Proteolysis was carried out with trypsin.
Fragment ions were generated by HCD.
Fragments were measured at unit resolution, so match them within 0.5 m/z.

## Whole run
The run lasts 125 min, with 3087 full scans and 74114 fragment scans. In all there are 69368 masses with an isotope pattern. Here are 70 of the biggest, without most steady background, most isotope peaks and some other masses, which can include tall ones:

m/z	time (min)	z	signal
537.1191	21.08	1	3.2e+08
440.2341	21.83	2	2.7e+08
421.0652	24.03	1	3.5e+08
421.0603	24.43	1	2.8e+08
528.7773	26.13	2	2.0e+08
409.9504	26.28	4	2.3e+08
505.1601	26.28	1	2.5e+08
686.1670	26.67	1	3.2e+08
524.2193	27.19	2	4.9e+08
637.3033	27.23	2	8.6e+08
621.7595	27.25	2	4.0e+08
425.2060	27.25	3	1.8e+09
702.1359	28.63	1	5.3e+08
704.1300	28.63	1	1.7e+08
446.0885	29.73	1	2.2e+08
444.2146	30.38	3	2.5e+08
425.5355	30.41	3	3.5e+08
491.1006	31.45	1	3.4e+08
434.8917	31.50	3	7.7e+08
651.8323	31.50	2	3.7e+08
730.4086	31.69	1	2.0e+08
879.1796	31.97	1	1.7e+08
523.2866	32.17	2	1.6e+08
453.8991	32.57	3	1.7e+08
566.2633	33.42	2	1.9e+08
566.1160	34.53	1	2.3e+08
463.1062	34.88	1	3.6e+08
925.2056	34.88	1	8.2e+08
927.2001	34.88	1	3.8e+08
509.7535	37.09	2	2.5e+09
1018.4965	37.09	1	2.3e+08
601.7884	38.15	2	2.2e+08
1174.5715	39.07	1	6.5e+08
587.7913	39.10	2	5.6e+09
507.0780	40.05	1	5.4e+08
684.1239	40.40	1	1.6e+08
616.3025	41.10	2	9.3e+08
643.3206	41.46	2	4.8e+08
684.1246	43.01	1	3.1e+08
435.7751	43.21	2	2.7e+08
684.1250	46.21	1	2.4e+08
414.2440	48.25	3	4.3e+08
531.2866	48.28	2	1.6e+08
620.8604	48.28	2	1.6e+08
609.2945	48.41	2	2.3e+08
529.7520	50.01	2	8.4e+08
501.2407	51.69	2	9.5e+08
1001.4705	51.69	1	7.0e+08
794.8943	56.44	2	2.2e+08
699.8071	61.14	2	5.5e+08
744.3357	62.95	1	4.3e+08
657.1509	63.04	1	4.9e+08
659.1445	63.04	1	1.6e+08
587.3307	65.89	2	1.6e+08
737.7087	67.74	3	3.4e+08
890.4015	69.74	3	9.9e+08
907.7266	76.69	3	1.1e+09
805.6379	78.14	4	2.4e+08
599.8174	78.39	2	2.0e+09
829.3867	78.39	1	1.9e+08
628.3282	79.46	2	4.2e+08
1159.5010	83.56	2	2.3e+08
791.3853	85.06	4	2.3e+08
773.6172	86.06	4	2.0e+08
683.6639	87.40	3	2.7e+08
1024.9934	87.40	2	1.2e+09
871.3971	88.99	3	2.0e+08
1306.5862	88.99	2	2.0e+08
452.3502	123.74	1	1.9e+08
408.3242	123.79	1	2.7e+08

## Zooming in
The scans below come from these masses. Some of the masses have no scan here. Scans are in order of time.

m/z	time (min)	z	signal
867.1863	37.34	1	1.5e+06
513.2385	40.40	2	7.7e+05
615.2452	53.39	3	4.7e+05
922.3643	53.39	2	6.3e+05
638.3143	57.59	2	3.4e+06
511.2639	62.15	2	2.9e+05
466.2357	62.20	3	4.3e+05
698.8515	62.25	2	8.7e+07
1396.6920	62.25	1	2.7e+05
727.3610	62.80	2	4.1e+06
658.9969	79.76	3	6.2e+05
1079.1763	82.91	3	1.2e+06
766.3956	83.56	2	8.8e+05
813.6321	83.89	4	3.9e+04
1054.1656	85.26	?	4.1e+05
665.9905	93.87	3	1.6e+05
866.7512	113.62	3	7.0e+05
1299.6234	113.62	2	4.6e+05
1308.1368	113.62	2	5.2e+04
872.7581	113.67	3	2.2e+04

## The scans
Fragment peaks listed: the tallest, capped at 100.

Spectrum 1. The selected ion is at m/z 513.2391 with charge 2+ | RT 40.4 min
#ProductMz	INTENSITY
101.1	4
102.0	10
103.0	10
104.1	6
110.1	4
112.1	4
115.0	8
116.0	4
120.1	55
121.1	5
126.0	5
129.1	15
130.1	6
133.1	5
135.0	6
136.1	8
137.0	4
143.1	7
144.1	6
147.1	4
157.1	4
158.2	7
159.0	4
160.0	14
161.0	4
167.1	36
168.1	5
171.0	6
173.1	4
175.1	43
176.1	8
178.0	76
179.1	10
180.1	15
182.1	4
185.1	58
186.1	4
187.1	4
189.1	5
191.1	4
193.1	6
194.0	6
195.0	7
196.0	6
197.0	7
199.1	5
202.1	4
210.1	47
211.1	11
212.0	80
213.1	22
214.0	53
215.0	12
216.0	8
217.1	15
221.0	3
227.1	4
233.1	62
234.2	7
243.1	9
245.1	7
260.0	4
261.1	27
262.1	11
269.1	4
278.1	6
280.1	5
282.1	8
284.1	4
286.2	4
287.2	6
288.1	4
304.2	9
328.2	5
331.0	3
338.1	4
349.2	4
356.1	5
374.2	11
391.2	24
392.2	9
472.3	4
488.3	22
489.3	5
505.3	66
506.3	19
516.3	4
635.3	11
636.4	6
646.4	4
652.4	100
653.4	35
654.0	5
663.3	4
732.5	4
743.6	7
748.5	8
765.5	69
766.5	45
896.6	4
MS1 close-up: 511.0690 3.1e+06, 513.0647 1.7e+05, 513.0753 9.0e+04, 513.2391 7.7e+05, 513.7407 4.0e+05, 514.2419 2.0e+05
Sequence: EMIFNSER (prob. 99%)
Peak assignments:
ion	m/z
a1	102.0
imm. F	120.1
y1-NH3	158.2
y1	175.1
a2	233.1
b2-H2O	243.1
b2	261.1
y2-H2O	286.2
y2-NH3	287.2
y2	304.2
b3-H2O	356.1
b3	374.2
y3	391.2
y3 isotope	392.2
y4-NH3	488.3
y4-NH3 isotope	489.3
y4	505.3
y4 isotope	506.3
b5	635.3
y5	652.4
y5 isotope	653.4
y6-NH3	748.5
y6	765.5
y7	896.6

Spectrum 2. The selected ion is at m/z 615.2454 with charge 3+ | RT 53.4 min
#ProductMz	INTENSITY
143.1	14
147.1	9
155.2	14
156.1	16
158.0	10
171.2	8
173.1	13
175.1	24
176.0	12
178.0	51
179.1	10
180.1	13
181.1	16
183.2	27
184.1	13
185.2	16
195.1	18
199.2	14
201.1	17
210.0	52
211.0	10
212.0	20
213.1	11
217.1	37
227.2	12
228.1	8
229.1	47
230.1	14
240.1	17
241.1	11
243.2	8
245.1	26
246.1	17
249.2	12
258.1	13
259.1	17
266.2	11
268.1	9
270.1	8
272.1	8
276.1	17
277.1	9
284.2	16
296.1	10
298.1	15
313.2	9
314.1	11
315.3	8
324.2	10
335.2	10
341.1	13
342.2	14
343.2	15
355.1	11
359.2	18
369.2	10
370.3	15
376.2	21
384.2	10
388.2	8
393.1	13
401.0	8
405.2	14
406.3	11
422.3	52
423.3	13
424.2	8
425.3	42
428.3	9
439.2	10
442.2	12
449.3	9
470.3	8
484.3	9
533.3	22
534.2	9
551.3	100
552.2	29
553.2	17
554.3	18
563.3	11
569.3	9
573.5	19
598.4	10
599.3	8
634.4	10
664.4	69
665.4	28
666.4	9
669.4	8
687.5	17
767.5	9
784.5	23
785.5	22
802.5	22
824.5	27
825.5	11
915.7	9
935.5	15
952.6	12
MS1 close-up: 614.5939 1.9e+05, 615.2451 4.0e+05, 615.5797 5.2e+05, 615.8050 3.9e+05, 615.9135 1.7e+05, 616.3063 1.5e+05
Sequence: NNFEEEEQC[Carbamidomethyl]LESC[Carbamidomethyl]R (prob. 99%)
Peak assignments:
ion	m/z
y1	175.1
a2	201.1
b2	229.1
y2	335.2
b3-NH3	359.2
b3	376.2
y3-NH3	405.2
y3	422.3
y3 isotope	423.3
y4	551.3
y4 isotope	552.2
b5	634.4
y5	664.4
y5 isotope	665.4

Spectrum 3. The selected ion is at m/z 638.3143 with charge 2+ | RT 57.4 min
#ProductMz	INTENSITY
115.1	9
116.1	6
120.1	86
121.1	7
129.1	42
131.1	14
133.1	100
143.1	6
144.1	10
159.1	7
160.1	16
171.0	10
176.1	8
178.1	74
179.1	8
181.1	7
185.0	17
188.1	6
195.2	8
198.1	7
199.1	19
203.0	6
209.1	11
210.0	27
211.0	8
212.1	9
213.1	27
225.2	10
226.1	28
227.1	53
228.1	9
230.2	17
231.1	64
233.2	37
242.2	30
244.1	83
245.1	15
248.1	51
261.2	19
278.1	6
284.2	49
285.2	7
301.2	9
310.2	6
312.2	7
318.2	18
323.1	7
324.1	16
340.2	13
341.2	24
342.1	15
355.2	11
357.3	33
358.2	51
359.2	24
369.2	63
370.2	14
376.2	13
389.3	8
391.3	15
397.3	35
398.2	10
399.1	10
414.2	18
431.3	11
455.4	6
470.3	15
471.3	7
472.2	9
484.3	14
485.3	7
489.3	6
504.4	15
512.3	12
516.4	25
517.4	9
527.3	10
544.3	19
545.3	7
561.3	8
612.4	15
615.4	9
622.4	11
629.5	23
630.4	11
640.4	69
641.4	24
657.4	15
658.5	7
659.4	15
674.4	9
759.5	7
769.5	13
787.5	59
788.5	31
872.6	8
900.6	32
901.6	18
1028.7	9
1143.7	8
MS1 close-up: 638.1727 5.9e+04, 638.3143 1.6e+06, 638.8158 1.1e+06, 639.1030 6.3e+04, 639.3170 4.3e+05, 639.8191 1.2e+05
Sequence: KDPEGLFLQDN (prob. 99%)
Peak assignments:
ion	m/z
y1-H2O	115.1
imm. F	120.1
y1	133.1
b2-H2O	226.1
b2-NH3	227.1
y2-H2O	230.2
b2	244.1
y2	248.1
b3-H2O	323.1
b3-NH3	324.1
b3	341.2
y3	376.2
b4	470.3
y4-NH3	472.2
y4	489.3
b5	527.3
b6-H2O	622.4
precursor-H2O++	629.5
b6	640.4
b6 isotope	641.4
a7	759.5
b7-H2O	769.5
b7	787.5
b7 isotope	788.5
a8	872.6
b8	900.6
b8 isotope	901.6
b9	1028.7
b10	1143.7

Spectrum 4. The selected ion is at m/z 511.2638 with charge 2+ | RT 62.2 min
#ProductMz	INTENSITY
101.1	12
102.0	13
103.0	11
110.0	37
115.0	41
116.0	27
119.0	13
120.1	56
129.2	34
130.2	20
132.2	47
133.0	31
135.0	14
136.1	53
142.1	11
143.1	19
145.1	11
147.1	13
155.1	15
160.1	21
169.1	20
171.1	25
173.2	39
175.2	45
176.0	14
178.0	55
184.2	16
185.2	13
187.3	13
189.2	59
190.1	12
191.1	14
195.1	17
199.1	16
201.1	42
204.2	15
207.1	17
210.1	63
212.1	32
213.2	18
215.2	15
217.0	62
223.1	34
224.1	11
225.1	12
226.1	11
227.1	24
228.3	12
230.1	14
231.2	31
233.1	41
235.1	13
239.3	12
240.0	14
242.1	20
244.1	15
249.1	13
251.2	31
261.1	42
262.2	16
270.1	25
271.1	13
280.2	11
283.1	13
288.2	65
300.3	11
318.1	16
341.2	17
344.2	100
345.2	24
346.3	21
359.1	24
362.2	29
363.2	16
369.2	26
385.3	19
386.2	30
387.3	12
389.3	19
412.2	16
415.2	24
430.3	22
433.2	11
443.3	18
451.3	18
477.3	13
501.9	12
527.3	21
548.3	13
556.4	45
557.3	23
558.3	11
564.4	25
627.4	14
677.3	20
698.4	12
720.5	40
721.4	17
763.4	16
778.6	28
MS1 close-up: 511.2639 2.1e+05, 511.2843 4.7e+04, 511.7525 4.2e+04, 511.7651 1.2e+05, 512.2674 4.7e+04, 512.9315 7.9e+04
Sequence: SEAAAPYTVL (prob. 99%)
Peak assignments:
ion	m/z
y1	132.2
imm. Y	136.1
a2	189.2
b2-H2O	199.1
b2	217.0
y2	231.2
b3-H2O	270.1
b3	288.2
b4-H2O	341.2
b4	359.1
b5-H2O	412.2
b5	430.3
b6	527.3

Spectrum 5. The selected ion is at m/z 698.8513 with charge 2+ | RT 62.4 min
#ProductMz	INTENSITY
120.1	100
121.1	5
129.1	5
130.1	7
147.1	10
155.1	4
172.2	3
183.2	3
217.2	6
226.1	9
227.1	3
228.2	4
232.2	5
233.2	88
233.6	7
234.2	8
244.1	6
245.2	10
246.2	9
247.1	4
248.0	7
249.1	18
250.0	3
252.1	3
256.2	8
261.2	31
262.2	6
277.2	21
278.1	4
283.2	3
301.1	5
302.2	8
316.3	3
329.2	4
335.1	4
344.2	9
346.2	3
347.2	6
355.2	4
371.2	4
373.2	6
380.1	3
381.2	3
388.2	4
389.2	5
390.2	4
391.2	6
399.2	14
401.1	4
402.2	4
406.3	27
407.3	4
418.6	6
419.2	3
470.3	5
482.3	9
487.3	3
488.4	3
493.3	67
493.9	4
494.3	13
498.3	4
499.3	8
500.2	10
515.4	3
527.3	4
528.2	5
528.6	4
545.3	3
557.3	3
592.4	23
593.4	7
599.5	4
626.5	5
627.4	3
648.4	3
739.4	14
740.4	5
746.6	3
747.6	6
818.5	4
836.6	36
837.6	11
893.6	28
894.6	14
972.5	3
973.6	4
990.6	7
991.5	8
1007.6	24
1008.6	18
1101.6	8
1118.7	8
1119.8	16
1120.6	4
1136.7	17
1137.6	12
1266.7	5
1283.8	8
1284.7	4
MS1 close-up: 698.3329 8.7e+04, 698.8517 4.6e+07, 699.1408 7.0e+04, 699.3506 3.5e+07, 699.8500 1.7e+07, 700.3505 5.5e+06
Sequence: IFENGPFVSC[Carbamidomethyl]VK (prob. 99%)
Peak assignments:
ion	m/z
imm. F	120.1
y1	147.1
a2	233.2
y2	246.2
b2	261.2
y3	406.3
y3 isotope	407.3
b4-NH3	487.3
y4	493.3
y5	592.4
y5 isotope	593.4
y6	739.4
y6 isotope	740.4
y7-H2O	818.5
y7	836.6
y7 isotope	837.6
y8	893.6
y8 isotope	894.6
b9-H2O	973.6
y9-NH3	990.6
b9	991.5
y9	1007.6
y9 isotope	1008.6
y10-H2O	1118.7
y10	1136.7
y10 isotope	1137.6
y11-NH3	1266.7
y11	1283.8
y11 isotope	1284.7

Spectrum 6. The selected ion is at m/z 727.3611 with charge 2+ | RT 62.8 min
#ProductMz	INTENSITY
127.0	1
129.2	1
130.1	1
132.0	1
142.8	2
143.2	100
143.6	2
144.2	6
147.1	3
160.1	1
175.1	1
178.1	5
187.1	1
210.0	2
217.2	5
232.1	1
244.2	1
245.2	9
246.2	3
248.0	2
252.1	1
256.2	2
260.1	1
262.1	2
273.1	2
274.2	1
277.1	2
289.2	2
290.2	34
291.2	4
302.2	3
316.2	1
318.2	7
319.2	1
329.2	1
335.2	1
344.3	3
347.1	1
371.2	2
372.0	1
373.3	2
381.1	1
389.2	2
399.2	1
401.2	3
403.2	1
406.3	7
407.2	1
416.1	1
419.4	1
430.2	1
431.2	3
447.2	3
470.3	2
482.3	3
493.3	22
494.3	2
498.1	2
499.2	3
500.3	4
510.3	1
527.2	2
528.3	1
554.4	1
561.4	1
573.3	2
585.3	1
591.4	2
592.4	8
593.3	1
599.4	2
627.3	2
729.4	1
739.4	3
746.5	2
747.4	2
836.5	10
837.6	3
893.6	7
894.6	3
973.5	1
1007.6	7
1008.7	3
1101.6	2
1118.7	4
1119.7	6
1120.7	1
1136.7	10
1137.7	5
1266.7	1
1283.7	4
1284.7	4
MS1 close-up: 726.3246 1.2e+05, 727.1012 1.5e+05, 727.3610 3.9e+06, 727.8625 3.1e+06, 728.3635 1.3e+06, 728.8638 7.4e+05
Against scan 5, the neutral mass is about 57.02 Da heavier. Recurring here: that scan's y4, y5, y6, y7, y8, y9, y10 and y11. Shifted by that mass: scan 5's b2 to 318.2.
Sequence: [Carbamidomethyl]-IFENGPFVSC[Carbamidomethyl]VK (prob. 85%)
Peak assignments:
ion	m/z
a1	143.2
y1	147.1
a2	290.2
b2	318.2
y3	406.3
y3 isotope	407.2
b3	447.2
y4	493.3
y4 isotope	494.3
y5	592.4
y5 isotope	593.3
y6	739.4
y7	836.5
y7 isotope	837.6
y8	893.6
y8 isotope	894.6
y9	1007.6
y9 isotope	1008.7
y10-NH3	1119.7
y10-NH3 isotope	1120.7
y10	1136.7
y10 isotope	1137.7
y11	1283.7
y11 isotope	1284.7

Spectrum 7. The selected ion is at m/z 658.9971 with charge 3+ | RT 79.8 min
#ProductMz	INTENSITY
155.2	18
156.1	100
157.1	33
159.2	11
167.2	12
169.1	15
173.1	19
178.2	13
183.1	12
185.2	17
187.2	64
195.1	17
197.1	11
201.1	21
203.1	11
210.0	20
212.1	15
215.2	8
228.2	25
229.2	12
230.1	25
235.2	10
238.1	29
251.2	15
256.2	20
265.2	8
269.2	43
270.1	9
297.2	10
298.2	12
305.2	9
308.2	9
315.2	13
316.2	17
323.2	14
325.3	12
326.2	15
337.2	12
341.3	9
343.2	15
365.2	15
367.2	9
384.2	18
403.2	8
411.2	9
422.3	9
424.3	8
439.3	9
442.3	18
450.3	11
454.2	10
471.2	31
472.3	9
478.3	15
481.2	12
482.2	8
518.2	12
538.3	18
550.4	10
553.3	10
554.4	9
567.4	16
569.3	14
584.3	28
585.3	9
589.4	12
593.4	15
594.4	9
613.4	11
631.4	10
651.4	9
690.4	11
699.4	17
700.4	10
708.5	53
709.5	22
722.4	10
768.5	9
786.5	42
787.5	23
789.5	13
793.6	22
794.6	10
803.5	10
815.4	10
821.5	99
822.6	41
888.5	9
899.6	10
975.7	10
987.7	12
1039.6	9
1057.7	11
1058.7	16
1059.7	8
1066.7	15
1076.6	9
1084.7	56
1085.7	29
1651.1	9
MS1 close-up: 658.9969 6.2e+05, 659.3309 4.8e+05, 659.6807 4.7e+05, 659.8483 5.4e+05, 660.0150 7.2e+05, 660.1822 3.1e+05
Sequence: AVGHLDDLPGTLSDLSDLH (prob. 99%)
Peak assignments:
ion	m/z
y1	156.1
b4++	183.1
b3	228.2
y2-H2O	251.2
y2	269.2
b6++	297.2
a4	337.2
b4	365.2
y3	384.2
b8++	411.2
a5 or y8++	450.3
y4	471.2
y4 isotope	472.3
b5	478.3
y5	584.3
y5 isotope	585.3
b6	593.4
y6	699.4
y6 isotope	700.4
b7	708.5
b7 isotope	709.5
y7	786.5
y7 isotope	787.5
b8	821.5
b8 isotope	822.6
y8	899.6
b10	975.7
y10	1057.7
b11	1076.6

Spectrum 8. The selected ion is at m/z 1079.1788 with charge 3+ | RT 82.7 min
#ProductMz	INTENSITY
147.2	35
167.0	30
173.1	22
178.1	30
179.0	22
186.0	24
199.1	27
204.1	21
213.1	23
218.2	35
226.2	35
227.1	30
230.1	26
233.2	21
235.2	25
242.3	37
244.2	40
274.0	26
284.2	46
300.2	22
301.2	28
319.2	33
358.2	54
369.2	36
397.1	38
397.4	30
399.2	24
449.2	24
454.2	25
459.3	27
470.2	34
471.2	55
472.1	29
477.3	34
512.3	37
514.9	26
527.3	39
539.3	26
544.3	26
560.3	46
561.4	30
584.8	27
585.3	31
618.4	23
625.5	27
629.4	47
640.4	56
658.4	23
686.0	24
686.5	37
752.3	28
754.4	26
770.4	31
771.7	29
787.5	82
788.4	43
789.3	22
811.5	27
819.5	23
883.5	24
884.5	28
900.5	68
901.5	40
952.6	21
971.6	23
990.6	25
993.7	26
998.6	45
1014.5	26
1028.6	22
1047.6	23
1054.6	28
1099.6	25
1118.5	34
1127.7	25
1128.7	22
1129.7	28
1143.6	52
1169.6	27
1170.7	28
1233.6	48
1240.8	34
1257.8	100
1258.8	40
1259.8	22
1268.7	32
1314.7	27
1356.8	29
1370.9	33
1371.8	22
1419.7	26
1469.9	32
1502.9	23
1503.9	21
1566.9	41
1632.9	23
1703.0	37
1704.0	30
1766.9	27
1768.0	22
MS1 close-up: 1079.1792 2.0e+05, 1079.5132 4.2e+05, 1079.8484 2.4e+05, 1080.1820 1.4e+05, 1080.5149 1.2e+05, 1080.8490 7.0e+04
Against scan 3, this peptide measures about 1959.90 Da heavier. Shared peaks include scan 3's b2, b4, b5, b6, b7, b8, b9 and b10.
Sequence: KDPEGLFLQDNIVAEFSVDENGHMC[Carbamidomethyl]ATAK (prob. 90%)
Peak assignments:
ion	m/z
y1	147.2
y2	218.2
b2-H2O	226.2
b2	244.2
y3-H2O	301.2
y3	319.2
b4	470.2
b9++	514.9
b5	527.3
b11++	629.4
b6	640.4
b12++	686.0
b7	787.5
b7 isotope	788.4
b8-NH3	883.5
b8	900.5
b8 isotope	901.5
b17++	952.6
y9-H2O	971.6
y27+++	998.6
b9	1028.6
y10	1118.5
b10	1143.6
y11	1233.6
b11	1257.8
b11 isotope	1258.8
y12-H2O	1314.7
b12	1370.9
b12 isotope	1371.8
y13	1419.7
b13	1469.9
y16	1766.9
y16 isotope	1768.0

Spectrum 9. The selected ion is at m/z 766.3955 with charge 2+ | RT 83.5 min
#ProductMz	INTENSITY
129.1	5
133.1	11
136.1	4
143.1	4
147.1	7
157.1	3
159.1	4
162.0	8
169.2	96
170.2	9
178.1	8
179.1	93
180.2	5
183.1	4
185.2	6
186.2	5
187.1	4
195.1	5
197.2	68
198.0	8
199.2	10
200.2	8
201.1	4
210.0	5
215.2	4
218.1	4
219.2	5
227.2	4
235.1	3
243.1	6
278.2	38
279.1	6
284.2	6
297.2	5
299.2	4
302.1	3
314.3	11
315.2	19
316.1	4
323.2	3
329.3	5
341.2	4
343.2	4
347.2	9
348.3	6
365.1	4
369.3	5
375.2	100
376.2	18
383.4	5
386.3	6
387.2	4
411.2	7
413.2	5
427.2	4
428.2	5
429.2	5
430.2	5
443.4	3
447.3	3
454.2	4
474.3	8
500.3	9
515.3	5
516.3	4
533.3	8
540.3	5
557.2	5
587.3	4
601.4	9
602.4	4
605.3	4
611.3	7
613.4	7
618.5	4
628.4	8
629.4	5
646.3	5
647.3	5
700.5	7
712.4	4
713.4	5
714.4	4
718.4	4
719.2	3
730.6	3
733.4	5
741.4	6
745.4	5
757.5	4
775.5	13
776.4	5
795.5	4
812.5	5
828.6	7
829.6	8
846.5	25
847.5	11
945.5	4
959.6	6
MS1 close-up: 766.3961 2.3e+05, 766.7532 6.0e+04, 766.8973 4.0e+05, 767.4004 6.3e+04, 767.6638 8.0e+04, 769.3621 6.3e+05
Sequence: FAQGEIEAIVVPVC[Carbamidomethyl] (prob. 99%)
Peak assignments:
ion	m/z
y1	179.1
b2	219.2
y2	278.2
b3-H2O	329.3
b3	347.2
y3	375.2
y3 isotope	376.2
b4-H2O	386.3
y4	474.3
b5-H2O	515.3
b5	533.3
a6	618.5
b6-H2O	628.4
b6	646.3
b7	775.5
b7 isotope	776.4
b8	846.5
b8 isotope	847.5
b9	959.6

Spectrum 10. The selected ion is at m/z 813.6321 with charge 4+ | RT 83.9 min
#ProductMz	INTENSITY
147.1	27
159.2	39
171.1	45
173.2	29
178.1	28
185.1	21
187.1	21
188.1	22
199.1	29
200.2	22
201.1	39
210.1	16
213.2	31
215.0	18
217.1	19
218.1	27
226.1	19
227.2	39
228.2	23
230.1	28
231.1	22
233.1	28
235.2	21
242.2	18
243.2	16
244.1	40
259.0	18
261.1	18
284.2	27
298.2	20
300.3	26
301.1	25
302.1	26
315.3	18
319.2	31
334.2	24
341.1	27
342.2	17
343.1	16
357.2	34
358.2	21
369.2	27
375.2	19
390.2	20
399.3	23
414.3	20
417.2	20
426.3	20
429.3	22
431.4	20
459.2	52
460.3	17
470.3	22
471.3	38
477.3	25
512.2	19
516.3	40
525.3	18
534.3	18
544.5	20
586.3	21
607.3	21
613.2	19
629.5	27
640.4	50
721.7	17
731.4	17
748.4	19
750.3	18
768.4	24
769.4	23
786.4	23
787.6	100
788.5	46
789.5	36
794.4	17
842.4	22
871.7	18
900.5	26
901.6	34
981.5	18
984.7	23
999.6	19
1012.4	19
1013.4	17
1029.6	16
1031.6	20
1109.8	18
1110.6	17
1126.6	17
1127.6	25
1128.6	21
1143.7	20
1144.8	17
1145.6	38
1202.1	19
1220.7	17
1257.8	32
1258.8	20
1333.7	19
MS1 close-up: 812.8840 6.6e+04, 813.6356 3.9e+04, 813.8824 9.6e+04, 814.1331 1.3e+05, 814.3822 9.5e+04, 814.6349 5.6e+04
Relative to scan 8, this peptide measures about 15.98 Da heavier. The peaks in common include scan 8's b7, b8, b10, b11, b11++, y1, y2 and y3.
Sequence: KDPEGLFLQDNIVAEFSVDENGHM[Oxidation]C[Carbamidomethyl]ATAK (prob. 98%)
Peak assignments:
ion	m/z
y1	147.1
b3++	171.1
y2	218.1
b2-H2O	226.1
b2	244.1
y3	319.2
b3	341.1
y4	390.2
b4	470.3
b11++	629.5
b6	640.4
b7	787.6
b7 isotope	788.5
b8	900.5
b24+++	901.6
b10-NH3	1126.6
b10	1143.7
b10 isotope	1144.8
b11	1257.8
b11 isotope	1258.8

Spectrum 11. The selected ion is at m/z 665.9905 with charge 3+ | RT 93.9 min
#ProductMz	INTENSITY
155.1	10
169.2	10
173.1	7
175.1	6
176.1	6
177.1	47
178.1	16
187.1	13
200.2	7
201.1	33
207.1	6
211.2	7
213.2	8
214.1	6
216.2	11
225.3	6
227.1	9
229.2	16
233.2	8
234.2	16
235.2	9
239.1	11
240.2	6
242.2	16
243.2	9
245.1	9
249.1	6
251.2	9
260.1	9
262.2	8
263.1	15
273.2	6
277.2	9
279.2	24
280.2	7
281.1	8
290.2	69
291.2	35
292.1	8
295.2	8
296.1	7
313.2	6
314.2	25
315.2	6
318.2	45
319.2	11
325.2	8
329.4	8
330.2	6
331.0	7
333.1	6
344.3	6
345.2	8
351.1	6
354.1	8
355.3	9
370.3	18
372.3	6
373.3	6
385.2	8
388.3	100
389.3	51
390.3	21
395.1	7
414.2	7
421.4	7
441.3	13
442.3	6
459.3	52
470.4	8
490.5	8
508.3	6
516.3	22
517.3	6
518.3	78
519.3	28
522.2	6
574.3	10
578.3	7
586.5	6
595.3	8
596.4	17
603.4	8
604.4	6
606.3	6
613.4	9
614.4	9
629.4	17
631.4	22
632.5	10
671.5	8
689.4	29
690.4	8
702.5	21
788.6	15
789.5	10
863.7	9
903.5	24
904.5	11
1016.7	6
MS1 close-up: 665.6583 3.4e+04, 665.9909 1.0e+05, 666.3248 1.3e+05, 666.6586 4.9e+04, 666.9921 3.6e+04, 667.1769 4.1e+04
Sequence: [Carbamidomethyl]-FLAELAYDLDVDDAPGSK (prob. 75%)
Peak assignments:
ion	m/z
a1	177.1
y2-H2O	216.2
y2	234.2
y3-H2O	273.2
a2	290.2
y3	291.2
b2	318.2
y7++	345.2
y4-H2O	370.3
y4	388.3
y5-H2O	441.3
y5	459.3
b4	518.3
b4 isotope	519.3
y6	574.3
a5	603.4
b5-H2O	613.4
b5	631.4
b5 isotope	632.5
y7	689.4
y7 isotope	690.4
b6	702.5
y8	788.6
y8 isotope	789.5
y9	903.5
y9 isotope	904.5

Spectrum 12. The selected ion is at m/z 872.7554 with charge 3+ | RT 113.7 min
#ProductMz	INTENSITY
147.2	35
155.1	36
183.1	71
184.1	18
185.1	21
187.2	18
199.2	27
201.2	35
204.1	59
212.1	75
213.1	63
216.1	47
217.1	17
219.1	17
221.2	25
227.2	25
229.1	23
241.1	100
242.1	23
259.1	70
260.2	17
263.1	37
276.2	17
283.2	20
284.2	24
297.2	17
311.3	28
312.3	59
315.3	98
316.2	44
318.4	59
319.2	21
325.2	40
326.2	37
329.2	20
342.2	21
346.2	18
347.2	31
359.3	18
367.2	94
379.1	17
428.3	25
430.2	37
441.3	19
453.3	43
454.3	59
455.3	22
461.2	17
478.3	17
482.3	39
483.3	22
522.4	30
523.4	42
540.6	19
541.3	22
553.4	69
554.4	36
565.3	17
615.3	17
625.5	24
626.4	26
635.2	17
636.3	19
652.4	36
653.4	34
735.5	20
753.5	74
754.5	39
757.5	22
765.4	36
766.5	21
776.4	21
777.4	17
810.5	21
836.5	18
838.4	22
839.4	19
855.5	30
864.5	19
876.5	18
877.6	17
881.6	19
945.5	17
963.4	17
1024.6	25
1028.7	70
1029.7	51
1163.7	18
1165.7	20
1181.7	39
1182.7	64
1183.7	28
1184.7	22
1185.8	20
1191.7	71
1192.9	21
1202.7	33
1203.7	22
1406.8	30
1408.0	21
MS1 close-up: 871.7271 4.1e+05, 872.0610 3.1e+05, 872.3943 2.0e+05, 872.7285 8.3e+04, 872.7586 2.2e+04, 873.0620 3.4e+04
Sequence: QAEEPN[Deamidated]LQSLVSQYFQTVADYGK (prob. 50%); Q[Deamidated]AEEPNLQSLVSQYFQTVADYGK (prob. 35%)
Peak assignments, taking the likeliest candidate:
ion	m/z
y1	147.2
y2-NH3	187.2
y2	204.1
b3-H2O	311.3
b3	329.2
y3	367.2
b4-NH3 or y8++	441.3
y4	482.3
y5	553.4
y6	652.4
y7-H2O	735.5
y7	753.5
y7 isotope	754.5
b7-H2O	765.4
b7-H2O isotope	766.5
y8-NH3	864.5
y8	881.6
y9	1028.7
y9 isotope	1029.7
y10	1191.7
y10 isotope	1192.9
y12	1406.8
y12 isotope	1408.0

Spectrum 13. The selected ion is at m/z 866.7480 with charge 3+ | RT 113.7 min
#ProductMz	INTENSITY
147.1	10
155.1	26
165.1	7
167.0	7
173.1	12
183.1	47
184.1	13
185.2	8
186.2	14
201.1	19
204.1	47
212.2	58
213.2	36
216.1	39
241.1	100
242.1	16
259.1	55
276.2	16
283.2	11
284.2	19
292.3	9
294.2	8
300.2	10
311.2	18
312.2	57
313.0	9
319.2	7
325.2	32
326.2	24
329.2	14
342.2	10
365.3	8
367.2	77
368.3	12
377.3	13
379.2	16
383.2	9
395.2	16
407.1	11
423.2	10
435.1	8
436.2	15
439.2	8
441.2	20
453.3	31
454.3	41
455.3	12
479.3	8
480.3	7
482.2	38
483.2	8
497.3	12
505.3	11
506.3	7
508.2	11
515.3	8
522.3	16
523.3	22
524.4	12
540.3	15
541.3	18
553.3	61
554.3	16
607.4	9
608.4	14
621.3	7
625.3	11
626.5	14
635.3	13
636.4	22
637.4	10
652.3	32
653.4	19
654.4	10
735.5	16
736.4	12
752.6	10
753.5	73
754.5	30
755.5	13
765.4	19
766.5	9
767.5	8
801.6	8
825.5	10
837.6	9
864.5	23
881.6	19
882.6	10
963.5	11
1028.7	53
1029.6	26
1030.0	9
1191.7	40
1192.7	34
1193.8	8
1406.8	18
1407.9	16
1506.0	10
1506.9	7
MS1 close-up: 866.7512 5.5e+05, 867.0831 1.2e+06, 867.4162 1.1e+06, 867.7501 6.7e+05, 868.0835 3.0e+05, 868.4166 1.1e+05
Sequence: [Gln->pyro-Glu]-QAEEPNLQSLVSQYFQTVADYGK (prob. 99%)
Peak assignments:
ion	m/z
y1	147.1
a2	155.1
b2-H2O	165.1
b2	183.1
y2-H2O	186.2
y2	204.1
a3	284.2
b3-H2O	294.2
b3	312.2
y3	367.2
y3 isotope	368.3
y7++	377.3
b4-H2O	423.2
b4	441.2
y4	482.2
y4 isotope	483.2
y5	553.3
y5 isotope	554.3
b6-NH3 or y6-NH3	635.3
y6 or b6	652.3
y7 or y13++	753.5
b7	765.4
b7 isotope	766.5
y8	881.6
y8 isotope	882.6
y9	1028.7
y9 isotope	1029.6
y10	1191.7
y10 isotope	1192.7
y12	1406.8
y12 isotope	1407.9

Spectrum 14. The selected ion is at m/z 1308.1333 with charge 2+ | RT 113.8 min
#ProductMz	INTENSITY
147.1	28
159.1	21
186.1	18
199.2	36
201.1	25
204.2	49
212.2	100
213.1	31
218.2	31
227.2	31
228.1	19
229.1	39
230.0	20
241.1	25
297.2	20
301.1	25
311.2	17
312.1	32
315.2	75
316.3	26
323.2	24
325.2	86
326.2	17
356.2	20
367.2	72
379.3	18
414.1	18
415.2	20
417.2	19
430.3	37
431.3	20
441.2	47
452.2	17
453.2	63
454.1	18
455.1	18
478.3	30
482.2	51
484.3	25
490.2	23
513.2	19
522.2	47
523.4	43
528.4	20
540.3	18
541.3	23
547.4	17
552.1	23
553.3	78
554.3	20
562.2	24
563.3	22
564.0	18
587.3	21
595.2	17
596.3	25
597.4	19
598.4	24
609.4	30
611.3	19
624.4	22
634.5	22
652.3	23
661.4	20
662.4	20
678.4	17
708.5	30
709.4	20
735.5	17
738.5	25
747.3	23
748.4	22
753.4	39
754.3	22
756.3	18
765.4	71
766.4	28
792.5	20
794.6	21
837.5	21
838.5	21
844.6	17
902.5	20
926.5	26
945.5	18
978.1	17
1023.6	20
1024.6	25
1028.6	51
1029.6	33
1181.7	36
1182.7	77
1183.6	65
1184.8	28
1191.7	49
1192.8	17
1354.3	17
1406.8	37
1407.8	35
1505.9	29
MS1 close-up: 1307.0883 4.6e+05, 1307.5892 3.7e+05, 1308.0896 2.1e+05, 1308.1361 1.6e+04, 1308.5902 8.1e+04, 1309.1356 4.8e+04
Relative to scan 13, this peptide measures about 17.03 Da heavier. Recurring here: scan 13's y1, y2, y3, y4, y5, y9, y10 and y12.
Sequence: QAEEPNLQSLVSQYFQTVADYGK (prob. 99%)
Peak assignments:
ion	m/z
y1	147.1
y2-H2O	186.1
y2	204.2
a3	301.1
b3-H2O	311.2
b3-NH3	312.1
y3	367.2
a4	430.3
b4-NH3	441.2
y4	482.2
y5	553.3
y5 isotope	554.3
b6-NH3 or y6	652.3
y7	753.4
y7 isotope	754.3
b7-NH3	765.4
b7-NH3 isotope	766.4
y9	1028.6
y9 isotope	1029.6
y10	1191.7
y10 isotope	1192.8
y12	1406.8
y12 isotope	1407.8
y13	1505.9

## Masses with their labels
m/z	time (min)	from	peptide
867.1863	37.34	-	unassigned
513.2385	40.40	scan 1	EMIFNSER
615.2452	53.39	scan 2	NNFEEEEQC[Carbamidomethyl]LESC[Carbamidomethyl]R
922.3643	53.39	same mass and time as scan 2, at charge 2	NNFEEEEQC[Carbamidomethyl]LESC[Carbamidomethyl]R
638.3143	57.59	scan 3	KDPEGLFLQDN
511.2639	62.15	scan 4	SEAAAPYTVL
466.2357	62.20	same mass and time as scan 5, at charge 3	IFENGPFVSC[Carbamidomethyl]VK
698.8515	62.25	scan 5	IFENGPFVSC[Carbamidomethyl]VK
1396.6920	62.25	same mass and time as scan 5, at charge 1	IFENGPFVSC[Carbamidomethyl]VK
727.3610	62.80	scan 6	[Carbamidomethyl]-IFENGPFVSC[Carbamidomethyl]VK
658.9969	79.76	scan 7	AVGHLDDLPGTLSDLSDLH
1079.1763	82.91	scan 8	KDPEGLFLQDNIVAEFSVDENGHMC[Carbamidomethyl]ATAK
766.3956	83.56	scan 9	FAQGEIEAIVVPVC[Carbamidomethyl]
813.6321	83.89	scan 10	KDPEGLFLQDNIVAEFSVDENGHM[Oxidation]C[Carbamidomethyl]ATAK
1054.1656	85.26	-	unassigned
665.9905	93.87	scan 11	[Carbamidomethyl]-FLAELAYDLDVDDAPGSK (uncertain)
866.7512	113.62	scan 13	[Gln->pyro-Glu]-QAEEPNLQSLVSQYFQTVADYGK
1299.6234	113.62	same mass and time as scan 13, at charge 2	[Gln->pyro-Glu]-QAEEPNLQSLVSQYFQTVADYGK
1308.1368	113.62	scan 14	QAEEPNLQSLVSQYFQTVADYGK
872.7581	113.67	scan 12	QAEEPN[Deamidated]LQSLVSQYFQTVADYGK (uncertain)